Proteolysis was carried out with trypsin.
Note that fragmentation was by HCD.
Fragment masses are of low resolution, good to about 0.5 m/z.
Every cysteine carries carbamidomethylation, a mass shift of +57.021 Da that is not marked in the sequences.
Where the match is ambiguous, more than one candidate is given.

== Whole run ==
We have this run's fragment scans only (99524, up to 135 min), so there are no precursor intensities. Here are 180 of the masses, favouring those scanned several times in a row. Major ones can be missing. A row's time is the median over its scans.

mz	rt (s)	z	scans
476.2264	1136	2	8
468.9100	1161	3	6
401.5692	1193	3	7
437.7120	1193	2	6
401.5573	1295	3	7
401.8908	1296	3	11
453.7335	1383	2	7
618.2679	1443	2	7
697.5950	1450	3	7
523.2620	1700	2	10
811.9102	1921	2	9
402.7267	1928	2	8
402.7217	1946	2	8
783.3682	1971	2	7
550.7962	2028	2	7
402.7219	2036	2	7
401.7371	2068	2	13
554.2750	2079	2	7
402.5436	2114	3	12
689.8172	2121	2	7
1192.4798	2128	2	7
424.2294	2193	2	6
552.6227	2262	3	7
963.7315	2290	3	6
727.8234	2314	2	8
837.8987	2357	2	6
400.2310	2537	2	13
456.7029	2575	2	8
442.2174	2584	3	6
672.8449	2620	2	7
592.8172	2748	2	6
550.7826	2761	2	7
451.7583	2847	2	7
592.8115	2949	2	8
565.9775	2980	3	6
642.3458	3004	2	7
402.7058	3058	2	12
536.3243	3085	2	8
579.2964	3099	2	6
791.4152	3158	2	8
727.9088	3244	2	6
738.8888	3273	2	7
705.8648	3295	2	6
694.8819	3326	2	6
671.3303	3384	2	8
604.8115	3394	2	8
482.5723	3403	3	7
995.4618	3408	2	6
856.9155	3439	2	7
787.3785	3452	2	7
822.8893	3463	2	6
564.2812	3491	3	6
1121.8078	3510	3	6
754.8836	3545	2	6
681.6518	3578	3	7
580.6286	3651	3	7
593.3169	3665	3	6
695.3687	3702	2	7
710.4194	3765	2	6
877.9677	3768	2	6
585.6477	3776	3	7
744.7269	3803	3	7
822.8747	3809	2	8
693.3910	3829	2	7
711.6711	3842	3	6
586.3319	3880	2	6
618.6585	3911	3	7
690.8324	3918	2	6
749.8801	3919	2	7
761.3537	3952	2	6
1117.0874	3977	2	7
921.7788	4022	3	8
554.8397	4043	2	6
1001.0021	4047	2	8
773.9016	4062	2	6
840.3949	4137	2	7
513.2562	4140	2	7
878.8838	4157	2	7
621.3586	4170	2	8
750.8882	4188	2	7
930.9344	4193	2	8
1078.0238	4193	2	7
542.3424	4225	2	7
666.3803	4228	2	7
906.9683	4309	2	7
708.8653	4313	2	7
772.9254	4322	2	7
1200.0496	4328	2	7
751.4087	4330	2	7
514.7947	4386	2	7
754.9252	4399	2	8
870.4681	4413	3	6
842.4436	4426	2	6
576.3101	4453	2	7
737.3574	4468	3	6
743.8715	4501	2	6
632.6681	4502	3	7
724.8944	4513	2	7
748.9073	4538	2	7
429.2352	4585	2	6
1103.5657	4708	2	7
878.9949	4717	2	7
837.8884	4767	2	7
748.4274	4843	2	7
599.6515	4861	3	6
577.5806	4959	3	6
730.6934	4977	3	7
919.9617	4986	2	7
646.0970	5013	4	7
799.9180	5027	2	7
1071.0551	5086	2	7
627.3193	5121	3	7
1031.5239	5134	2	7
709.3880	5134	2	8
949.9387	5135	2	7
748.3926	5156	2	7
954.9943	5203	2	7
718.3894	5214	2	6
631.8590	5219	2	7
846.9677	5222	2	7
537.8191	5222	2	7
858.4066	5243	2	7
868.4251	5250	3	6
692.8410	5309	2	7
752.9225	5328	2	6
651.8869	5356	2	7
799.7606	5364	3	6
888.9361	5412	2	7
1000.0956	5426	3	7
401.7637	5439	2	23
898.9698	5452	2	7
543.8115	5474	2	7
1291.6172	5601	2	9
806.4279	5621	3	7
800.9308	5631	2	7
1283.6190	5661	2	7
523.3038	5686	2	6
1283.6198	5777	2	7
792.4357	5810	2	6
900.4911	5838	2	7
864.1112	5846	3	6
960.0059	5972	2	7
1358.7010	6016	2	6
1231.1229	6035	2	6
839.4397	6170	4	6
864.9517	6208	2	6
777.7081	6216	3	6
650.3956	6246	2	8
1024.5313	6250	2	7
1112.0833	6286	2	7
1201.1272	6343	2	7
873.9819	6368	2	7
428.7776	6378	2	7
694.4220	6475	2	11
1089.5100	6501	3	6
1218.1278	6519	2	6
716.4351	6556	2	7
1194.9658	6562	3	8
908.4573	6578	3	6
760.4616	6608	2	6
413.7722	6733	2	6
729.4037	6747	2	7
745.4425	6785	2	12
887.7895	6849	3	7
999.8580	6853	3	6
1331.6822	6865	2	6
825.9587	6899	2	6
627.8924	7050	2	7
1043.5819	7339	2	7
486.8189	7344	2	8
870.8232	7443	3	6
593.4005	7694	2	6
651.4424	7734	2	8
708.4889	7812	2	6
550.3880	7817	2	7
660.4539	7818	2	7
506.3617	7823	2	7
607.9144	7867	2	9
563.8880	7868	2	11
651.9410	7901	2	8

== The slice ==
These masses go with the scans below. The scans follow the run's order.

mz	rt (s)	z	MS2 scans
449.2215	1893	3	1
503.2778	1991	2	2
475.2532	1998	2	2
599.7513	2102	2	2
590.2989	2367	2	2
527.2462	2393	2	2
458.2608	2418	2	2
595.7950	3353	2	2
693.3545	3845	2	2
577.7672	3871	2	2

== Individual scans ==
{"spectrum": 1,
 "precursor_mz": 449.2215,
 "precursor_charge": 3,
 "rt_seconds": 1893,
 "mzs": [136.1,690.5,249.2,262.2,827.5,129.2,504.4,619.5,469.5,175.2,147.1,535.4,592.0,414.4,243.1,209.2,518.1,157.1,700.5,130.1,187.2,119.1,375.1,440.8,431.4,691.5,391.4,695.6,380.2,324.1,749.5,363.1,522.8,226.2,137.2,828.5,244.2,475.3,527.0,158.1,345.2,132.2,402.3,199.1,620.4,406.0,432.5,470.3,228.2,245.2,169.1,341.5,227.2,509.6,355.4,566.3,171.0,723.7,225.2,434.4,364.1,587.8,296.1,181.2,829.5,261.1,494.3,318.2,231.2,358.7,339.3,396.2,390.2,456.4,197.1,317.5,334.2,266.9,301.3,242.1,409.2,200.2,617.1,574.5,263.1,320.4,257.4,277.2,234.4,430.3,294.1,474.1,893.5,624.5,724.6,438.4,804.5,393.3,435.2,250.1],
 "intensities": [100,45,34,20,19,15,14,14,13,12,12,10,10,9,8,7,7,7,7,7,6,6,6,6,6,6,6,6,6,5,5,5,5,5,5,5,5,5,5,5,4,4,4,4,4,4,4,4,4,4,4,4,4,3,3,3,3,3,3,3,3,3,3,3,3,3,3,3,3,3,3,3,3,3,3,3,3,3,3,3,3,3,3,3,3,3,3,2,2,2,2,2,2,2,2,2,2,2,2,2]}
Proposed peptide: YLNQHADLESR, 99%
Peak assignments:
y1+ 175.2
y2+ 262.2
y4+ 504.4
y5+ 619.5
y6+ 690.5
y7+ 827.5
y7++ 414.4
y9++ 535.4
y10++ 592.0
b2+ 277.2
a2+ 249.2
b8-H2O++ or y8-H2O++ 469.5
imm(Y) 136.1
y5+ 13C 620.4
y6+ 13C 691.5
y7+ 13C 828.5

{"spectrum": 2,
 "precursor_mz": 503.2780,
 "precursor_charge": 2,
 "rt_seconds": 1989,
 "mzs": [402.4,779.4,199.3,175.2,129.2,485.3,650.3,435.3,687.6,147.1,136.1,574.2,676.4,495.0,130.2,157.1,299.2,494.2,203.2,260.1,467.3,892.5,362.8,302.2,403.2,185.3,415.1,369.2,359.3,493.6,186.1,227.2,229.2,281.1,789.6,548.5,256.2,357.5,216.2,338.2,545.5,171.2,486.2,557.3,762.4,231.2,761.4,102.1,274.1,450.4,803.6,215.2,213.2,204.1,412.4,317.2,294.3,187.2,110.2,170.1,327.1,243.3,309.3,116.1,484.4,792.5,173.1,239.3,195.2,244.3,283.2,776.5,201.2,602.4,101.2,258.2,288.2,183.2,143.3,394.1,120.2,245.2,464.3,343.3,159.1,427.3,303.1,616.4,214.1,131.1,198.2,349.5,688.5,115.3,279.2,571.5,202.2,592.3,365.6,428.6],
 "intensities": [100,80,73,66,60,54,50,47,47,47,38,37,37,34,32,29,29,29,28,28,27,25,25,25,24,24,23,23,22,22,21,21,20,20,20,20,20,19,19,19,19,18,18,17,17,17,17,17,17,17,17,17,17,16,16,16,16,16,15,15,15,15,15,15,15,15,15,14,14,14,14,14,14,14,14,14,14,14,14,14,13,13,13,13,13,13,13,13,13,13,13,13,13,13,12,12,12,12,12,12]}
Proposed peptide: SDVLRPYR, 70%
Peak assignments:
y2+ 338.2
y3+ 435.3
y6+ 803.6
y6++ 402.4
b2+ 203.2
b3+ 302.2
b5+ 571.5
y1-H2O+ 157.1
b6-H2O+ 650.3
a3+ 274.1
y1+ or a2+ 175.2
prec-H2O++ 494.2
imm(Y) 136.1

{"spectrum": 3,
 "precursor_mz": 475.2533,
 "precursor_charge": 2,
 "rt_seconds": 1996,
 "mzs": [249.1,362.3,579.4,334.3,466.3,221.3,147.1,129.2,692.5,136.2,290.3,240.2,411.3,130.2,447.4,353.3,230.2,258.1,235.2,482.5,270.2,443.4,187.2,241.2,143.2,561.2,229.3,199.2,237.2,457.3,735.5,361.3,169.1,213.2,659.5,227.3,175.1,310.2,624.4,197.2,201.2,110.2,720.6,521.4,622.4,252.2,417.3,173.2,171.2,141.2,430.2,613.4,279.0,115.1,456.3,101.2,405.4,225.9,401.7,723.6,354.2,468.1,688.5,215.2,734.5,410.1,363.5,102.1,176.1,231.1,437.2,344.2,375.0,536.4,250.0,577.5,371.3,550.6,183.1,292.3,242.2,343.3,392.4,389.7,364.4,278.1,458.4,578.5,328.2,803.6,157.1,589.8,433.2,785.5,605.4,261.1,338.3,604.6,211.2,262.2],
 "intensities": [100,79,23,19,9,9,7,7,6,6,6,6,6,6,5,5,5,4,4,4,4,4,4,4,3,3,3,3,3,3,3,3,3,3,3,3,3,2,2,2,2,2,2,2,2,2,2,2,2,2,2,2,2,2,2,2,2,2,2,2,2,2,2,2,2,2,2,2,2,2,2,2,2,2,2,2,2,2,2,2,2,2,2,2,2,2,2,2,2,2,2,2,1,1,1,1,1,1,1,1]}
Proposed peptide: QELPATYK, 99%
Peak assignments:
y1+ 147.1
y2+ 310.2
y3+ 411.3
y5+ 579.4
y6+ 692.5
b2+ 258.1
y1-H2O+ 129.2
b2-H2O+ 240.2
b3-H2O+ 353.3
b5-H2O+ 521.4
b6-H2O+ 622.4
a2+ 230.2
prec-H2O++ 466.3
imm(Y) 136.2

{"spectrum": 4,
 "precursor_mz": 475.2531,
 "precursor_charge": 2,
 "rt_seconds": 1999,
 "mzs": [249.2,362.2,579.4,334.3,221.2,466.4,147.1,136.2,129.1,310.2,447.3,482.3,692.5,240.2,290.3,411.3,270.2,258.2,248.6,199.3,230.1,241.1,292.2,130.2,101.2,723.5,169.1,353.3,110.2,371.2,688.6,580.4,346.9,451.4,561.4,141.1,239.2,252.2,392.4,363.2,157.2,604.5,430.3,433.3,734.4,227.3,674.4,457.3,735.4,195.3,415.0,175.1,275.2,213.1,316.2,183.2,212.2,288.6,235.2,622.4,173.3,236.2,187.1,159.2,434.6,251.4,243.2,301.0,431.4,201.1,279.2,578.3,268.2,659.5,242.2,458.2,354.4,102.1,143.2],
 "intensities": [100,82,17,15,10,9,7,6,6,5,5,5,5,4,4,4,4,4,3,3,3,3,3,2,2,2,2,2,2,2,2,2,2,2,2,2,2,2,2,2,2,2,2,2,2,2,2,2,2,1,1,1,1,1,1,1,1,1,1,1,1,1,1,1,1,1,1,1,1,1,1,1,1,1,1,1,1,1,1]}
The same precursor as scan 3 and at about the same time. Recurring here: scan 3's b2+, y1+, y2+, y3+, y5+ and y6+.
Proposed peptide: QELPATYK, 99%
Peak assignments:
y1+ 147.1
y2+ 310.2
y3+ 411.3
y4+ 482.3
y5+ 579.4
y5++ 290.3
y6+ 692.5
y6++ 346.9
b2+ 258.2
b3+ 371.2
y1-H2O+ 129.1
y2-H2O+ 292.2
y5-H2O+ 561.4
b2-H2O+ 240.2
b3-H2O+ 353.3
b4-NH3+ 451.4
a1+ 101.2
a2+ 230.1
prec-H2O++ 466.4
imm(Y) 136.2
y5+ 13C 580.4

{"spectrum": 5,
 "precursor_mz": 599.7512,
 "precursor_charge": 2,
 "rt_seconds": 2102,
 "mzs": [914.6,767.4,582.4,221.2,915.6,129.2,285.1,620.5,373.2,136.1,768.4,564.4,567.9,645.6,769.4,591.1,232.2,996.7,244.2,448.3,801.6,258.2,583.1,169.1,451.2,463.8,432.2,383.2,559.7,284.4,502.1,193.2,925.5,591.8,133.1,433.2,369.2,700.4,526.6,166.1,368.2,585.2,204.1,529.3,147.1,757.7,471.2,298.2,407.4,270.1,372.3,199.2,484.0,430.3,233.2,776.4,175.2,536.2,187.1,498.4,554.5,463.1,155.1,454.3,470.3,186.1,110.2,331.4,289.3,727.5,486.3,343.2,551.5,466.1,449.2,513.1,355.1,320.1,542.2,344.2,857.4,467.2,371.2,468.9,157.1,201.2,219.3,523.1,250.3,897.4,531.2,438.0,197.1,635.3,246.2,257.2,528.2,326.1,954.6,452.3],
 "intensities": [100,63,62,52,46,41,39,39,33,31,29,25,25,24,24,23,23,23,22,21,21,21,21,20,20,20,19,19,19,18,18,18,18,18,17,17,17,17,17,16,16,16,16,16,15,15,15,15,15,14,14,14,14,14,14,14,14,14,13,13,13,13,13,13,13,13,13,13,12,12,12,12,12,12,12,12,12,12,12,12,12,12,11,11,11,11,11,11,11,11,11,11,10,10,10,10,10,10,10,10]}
Proposed peptide: M[+15.9949]HFFGDSEGR, 99%
Peak assignments:
y1+ 175.2
y2+ 232.2
y4+ 448.3
y6+ 620.5
y7+ 767.4
y8+ 914.6
b2+ 285.1
b3+ 432.2
y3-H2O+ 343.2
y4-H2O+ 430.3
a2+ 257.2
prec-H2O++ 591.1
imm(H) 110.2
y7+ 13C 768.4
y8+ 13C 915.6

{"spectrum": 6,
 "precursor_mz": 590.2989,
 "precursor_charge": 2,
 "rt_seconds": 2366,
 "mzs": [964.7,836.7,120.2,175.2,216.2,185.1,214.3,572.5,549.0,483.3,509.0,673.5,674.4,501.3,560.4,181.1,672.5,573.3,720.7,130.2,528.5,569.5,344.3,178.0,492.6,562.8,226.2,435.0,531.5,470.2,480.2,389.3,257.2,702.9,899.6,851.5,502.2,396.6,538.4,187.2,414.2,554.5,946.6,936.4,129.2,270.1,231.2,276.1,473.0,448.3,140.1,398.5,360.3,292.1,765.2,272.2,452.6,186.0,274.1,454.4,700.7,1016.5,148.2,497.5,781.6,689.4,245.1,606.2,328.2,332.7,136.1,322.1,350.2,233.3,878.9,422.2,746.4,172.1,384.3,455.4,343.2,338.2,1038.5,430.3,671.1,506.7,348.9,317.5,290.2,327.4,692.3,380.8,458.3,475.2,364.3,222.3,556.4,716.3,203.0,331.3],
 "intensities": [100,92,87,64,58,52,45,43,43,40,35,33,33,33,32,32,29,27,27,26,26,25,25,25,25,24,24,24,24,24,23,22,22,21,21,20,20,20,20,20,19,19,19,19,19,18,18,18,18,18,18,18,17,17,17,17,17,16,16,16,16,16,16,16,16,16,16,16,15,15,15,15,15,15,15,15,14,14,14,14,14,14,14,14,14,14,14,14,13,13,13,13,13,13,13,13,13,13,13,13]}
Proposed peptide: SQQYLTHFR, 98%
Peak assignments:
y1+ 175.2
y4+ 560.4
y5+ 673.5
y6+ 836.7
y7+ 964.7
b2+ 216.2
b3+ 344.3
y7-H2O+ 946.6
imm(F) 120.2
imm(Y) 136.1

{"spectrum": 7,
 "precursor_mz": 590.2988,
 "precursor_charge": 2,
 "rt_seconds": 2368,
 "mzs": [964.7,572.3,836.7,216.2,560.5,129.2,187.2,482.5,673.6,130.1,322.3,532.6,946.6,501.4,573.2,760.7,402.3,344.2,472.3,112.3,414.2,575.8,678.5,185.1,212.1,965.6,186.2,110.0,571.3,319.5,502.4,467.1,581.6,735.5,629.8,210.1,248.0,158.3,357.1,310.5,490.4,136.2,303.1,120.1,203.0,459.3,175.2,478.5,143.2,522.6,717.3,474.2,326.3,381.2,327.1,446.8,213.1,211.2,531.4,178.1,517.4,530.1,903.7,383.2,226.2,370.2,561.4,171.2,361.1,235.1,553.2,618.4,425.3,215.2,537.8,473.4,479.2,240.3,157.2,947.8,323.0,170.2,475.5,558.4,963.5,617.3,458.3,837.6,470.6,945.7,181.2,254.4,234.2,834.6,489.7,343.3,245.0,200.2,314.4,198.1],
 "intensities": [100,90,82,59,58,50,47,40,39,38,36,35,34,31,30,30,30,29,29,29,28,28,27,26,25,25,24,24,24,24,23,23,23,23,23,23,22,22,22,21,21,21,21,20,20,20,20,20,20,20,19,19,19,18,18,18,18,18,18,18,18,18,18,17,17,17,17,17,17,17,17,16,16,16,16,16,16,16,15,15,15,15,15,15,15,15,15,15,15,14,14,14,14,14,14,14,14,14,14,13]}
The same precursor as scan 6 and at about the same time. Shared peaks include scan 6's b2+, y1+, y4+, y5+, y6+ and y7+.
Proposed peptide: SQQYLTHFR, 99%
Peak assignments:
y1+ 175.2
y2+ 322.3
y4+ 560.5
y5+ 673.6
y6+ 836.7
y7+ 964.7
b2+ 216.2
b3-H2O+ 326.3
b4-NH3+ 490.4
prec-H2O++ 581.6
imm(Y) 136.2
y4+ 13C 561.4
y6+ 13C 837.6
y7+ 13C 965.6

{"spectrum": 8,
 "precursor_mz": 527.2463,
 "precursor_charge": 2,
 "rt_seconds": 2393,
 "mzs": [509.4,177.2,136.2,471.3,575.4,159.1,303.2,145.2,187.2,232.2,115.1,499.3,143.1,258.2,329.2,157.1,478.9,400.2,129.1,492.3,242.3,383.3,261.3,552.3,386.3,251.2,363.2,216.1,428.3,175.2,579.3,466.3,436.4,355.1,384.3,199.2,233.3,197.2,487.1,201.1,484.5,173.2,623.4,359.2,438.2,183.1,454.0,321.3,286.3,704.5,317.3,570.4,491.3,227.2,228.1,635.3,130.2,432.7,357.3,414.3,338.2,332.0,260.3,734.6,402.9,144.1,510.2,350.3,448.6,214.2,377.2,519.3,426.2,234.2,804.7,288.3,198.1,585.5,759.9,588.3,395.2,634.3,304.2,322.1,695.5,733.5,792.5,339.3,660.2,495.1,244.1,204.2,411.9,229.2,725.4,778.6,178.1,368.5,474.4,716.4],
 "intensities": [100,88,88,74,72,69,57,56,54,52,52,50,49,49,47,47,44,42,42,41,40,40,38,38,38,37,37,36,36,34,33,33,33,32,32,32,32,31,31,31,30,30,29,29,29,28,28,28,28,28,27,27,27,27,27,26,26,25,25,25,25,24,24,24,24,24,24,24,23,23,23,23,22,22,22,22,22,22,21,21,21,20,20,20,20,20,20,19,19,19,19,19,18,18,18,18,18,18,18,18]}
Proposed peptide: AAVGEAAYSGSA, 99%
Peak assignments:
y2+ 177.2
y4+ 321.3
b2+ 143.1
b3+ 242.3
b5+ 428.3
b6+ 499.3
b7+ 570.4
b8+ 733.5
a2+ 115.1
a3+ 214.2
imm(Y) 136.2

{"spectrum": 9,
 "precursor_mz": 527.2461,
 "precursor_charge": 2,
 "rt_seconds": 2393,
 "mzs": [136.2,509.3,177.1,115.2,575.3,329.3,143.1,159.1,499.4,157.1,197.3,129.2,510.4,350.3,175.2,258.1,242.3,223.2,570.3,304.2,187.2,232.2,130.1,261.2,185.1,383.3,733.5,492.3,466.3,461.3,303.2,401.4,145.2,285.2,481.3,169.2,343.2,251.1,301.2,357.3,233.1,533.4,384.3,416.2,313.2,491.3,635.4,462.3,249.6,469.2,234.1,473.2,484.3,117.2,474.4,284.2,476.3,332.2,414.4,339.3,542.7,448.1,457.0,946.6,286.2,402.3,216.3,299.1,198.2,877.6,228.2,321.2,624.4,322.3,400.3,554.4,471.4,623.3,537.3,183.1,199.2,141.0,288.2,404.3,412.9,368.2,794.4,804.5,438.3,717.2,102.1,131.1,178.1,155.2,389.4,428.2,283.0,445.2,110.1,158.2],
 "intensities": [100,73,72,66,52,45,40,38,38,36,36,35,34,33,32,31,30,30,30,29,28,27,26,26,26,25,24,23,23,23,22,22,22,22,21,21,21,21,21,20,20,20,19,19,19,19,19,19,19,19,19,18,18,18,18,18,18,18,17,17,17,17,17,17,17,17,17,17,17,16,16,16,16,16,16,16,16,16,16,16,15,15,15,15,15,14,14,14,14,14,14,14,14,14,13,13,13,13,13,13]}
Same precursor as scan 8 and at about the same time. Shared peaks include scan 8's b2+, b3+, b5+, b6+, b7+, y2+ and y4+.
Proposed peptide: AAVGEAAYSGSA, 99%
Peak assignments:
y2+ 177.1
y3+ 234.1
y4+ 321.2
y5+ 484.3
b2+ 143.1
b3+ 242.3
b5+ 428.2
b6+ 499.4
b7+ 570.3
y2-H2O+ 159.1
y4-H2O+ 303.2
y5-H2O+ 466.3
y6-H2O+ 537.3
y9-H2O+ 794.4
b6-H2O+ 481.3
a2+ 115.2
imm(Y) 136.2

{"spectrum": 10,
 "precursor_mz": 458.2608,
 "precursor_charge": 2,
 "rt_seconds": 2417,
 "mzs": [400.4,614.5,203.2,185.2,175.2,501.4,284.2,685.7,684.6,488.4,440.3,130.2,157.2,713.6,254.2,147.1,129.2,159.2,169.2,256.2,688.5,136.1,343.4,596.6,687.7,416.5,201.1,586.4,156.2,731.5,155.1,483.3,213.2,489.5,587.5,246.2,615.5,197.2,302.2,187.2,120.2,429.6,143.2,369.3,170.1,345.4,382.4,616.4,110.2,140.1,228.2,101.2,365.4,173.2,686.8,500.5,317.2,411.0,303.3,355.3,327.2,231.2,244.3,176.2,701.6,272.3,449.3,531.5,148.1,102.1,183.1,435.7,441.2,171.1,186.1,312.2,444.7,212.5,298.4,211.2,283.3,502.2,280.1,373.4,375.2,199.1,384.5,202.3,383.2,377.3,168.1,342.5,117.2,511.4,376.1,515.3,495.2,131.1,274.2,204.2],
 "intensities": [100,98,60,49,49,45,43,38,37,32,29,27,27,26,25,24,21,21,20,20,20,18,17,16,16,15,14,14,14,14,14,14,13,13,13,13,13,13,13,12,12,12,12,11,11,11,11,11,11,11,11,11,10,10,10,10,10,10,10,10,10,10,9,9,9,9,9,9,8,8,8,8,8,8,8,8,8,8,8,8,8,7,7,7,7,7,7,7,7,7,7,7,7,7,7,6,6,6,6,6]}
Proposed peptide: DSVLTPGVK, 99%
Peak assignments:
y1+ 147.1
y2+ 246.2
y3+ 303.3
y4+ 400.4
y5+ 501.4
y6+ 614.5
y7+ 713.6
b2+ 203.2
b3+ 302.2
y1-H2O+ 129.2
y1-NH3+ 130.2
b2-H2O+ 185.2
b3-H2O+ 284.2
a2+ 175.2
a3+ 274.2
prec-H2O++ 449.3
y5+ 13C 502.2
y6+ 13C 615.5

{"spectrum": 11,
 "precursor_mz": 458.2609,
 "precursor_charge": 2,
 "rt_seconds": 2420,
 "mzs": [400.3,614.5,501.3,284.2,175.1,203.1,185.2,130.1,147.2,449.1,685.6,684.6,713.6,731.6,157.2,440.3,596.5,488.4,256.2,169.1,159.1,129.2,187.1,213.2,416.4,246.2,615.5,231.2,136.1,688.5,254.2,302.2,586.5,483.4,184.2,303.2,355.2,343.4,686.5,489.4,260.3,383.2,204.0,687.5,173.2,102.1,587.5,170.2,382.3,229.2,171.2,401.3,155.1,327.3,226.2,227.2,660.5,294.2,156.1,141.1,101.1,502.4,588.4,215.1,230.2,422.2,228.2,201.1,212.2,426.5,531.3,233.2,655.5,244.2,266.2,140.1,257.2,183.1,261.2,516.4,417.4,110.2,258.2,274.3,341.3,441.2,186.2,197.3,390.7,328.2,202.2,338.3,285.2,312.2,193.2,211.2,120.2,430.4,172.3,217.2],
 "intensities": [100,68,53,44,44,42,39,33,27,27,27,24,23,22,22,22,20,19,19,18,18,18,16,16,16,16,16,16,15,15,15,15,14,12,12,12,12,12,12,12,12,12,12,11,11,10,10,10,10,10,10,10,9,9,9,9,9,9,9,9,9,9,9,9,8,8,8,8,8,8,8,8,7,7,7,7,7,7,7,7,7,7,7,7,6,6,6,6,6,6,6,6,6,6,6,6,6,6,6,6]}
The same precursor as scan 10 and at about the same time. The peaks in common include scan 10's b3+, y1+, y2+, y3+, y4+, y5+, y6+ and y7+.
Proposed peptide: DSVLTPGVK, 99%
Peak assignments:
y1+ 147.2
y2+ 246.2
y3+ 303.2
y4+ 400.3
y5+ 501.3
y6+ 614.5
y7+ 713.6
b2+ 203.1
b3+ 302.2
b5+ 516.4
y1-H2O+ 129.2
y1-NH3+ 130.1
y2-NH3+ 229.2
y5-H2O+ 483.4
b2-H2O+ 185.2
b3-H2O+ 284.2
a2+ 175.1
a3+ 274.3
y4+ 13C 401.3
y5+ 13C 502.4
y6+ 13C 615.5

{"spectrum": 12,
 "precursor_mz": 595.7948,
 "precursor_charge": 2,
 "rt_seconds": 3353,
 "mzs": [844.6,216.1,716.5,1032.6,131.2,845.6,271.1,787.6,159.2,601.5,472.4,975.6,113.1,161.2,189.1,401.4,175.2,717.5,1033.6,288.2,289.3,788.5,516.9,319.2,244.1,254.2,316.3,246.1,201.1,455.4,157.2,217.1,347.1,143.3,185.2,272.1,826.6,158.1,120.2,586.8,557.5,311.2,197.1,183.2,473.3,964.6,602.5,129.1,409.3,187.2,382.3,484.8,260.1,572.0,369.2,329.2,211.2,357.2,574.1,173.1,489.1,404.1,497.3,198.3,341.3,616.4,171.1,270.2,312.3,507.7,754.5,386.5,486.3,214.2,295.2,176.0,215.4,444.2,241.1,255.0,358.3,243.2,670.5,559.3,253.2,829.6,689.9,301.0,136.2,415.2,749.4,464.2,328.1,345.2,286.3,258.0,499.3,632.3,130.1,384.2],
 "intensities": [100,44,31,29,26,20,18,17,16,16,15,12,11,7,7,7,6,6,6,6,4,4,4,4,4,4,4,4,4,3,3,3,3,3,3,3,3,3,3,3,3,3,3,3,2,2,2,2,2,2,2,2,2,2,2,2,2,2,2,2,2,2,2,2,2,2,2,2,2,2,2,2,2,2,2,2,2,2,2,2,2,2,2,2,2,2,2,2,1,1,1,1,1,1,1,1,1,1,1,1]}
Proposed peptide: SAGMGADEALLR, 99%
Peak assignments:
y1+ 175.2
y2+ 288.2
y3+ 401.4
y4+ 472.4
y5+ 601.5
y6+ 716.5
y7+ 787.6
y8+ 844.6
y9+ 975.6
y10+ 1032.6
y10++ 516.9
b2+ 159.2
b3+ 216.1
y1-H2O+ 157.2
y4-NH3+ 455.4
y8-H2O+ 826.6
b4-H2O+ 329.2
a2+ 131.2
a4+ 319.2
y4+ 13C 473.3
y5+ 13C 602.5
y6+ 13C 717.5
y7+ 13C 788.5
y8+ 13C 845.6
y10+ 13C 1033.6

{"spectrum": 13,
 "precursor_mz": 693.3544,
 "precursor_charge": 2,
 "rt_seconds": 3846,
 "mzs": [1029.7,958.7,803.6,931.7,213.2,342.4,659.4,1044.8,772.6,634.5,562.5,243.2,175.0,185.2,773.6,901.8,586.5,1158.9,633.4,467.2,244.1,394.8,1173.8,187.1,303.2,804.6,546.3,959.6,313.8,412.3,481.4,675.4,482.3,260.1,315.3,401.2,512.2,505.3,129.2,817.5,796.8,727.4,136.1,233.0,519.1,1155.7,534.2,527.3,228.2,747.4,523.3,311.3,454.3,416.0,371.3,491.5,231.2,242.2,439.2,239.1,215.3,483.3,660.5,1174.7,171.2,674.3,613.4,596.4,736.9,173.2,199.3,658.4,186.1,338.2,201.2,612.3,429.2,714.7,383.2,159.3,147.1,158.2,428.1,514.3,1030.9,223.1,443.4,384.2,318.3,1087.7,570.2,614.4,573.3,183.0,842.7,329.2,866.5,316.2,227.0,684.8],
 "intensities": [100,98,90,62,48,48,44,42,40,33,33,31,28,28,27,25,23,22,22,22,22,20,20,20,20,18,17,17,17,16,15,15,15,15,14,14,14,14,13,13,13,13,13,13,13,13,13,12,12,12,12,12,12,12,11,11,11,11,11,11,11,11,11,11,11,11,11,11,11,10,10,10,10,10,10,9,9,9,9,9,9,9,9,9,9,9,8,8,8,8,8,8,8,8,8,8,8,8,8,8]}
Proposed peptide: GGLEAGELIQDGAR, 99%
Peak assignments:
y3+ 303.2
y5+ 546.3
y6+ 659.4
y7+ 772.6
y8+ 901.8
y9+ 958.7
y10+ 1029.7
y11+ 1158.9
b3+ 228.2
b8+ 727.4
y1-NH3+ 158.2
b6-H2O+ 467.2
b7-H2O+ 596.4
a4+ 329.2
prec-H2O++ 684.8
y6+ 13C 660.5
y9+ 13C 959.6

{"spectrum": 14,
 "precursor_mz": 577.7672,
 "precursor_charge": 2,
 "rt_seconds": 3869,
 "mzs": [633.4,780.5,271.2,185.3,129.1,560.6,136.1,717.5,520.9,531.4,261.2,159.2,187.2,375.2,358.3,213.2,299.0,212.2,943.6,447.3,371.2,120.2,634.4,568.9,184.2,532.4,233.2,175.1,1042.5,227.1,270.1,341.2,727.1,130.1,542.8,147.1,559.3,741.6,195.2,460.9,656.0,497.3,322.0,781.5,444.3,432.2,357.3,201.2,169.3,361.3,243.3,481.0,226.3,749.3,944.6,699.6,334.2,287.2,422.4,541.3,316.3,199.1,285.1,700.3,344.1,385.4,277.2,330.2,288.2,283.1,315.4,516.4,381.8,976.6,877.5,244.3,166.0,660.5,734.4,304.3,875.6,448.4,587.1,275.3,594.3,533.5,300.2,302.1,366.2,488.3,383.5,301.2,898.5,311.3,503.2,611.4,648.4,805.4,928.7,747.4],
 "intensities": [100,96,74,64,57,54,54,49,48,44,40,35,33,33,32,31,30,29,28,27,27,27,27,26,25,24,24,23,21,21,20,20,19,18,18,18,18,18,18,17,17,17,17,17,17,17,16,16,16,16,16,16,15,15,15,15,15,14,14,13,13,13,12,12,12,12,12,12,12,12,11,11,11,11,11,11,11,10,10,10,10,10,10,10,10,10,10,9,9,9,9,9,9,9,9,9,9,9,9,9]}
Proposed peptide: NPYFGEWNK, 99%
Peak assignments:
y1+ 147.1
y2+ 261.2
y3+ 447.3
y5+ 633.4
y6+ 780.5
y7+ 943.6
y8++ 520.9
b2+ 212.2
b3+ 375.2
y1-H2O+ 129.1
y2-H2O+ 243.3
b2-NH3+ 195.2
b3-H2O+ 357.3
b3-NH3+ 358.3
b7-NH3+ 877.5
a2+ 184.2
prec-H2O++ 568.9
imm(F) 120.2
imm(Y) 136.1
imm(W) 159.2
y3+ 13C 448.4
y5+ 13C 634.4
y6+ 13C 781.5
y7+ 13C 944.6

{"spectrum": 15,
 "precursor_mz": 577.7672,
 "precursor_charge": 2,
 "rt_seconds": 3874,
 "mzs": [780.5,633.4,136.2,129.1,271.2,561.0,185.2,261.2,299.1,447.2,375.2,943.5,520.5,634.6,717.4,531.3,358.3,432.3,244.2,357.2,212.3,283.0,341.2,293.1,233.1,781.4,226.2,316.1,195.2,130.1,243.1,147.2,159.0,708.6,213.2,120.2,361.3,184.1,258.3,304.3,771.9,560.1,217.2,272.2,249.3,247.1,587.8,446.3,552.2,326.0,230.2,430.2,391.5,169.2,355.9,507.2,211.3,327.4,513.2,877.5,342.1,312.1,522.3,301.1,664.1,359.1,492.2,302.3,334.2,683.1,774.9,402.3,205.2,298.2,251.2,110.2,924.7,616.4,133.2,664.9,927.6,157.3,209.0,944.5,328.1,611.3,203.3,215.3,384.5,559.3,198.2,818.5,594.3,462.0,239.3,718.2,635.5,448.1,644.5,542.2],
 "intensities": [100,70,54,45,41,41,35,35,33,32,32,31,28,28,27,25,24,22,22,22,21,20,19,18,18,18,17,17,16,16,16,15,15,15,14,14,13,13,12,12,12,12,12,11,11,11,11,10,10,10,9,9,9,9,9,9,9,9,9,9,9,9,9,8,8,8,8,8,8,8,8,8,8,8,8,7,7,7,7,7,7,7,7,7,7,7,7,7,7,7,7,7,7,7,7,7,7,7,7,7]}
Same precursor as scan 14 and at about the same time. Recurring here: scan 14's b2+, b3+, y1+, y2+, y3+, y5+, y6+ and y7+.
Proposed peptide: NPYFGEWNK, 99%
Peak assignments:
y1+ 147.2
y2+ 261.2
y3+ 447.2
y5+ 633.4
y6+ 780.5
y7+ 943.5
b2+ 212.3
b3+ 375.2
b4+ 522.3
b6+ 708.6
y1-H2O+ 129.1
y4-NH3+ 559.3
y5-NH3+ 616.4
b2-NH3+ 195.2
b3-H2O+ 357.2
b3-NH3+ 358.3
b7-NH3+ 877.5
a2+ 184.1
imm(F) 120.2
imm(Y) 136.2
imm(W) 159.0
b3-NH3+ 13C 359.1
y3+ 13C 448.1
y5+ 13C 634.6
y6+ 13C 781.4
y7+ 13C 944.5

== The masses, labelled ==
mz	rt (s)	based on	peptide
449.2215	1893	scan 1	YLNQHADLESR
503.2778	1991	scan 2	SDVLRPYR (uncertain)
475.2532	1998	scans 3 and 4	QELPATYK
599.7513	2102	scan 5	M[+15.9949]HFFGDSEGR
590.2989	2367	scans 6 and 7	SQQYLTHFR
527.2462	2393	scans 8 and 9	AAVGEAAYSGSA
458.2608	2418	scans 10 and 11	DSVLTPGVK
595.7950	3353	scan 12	SAGMGADEALLR
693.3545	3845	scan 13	GGLEAGELIQDGAR
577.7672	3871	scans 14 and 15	NPYFGEWNK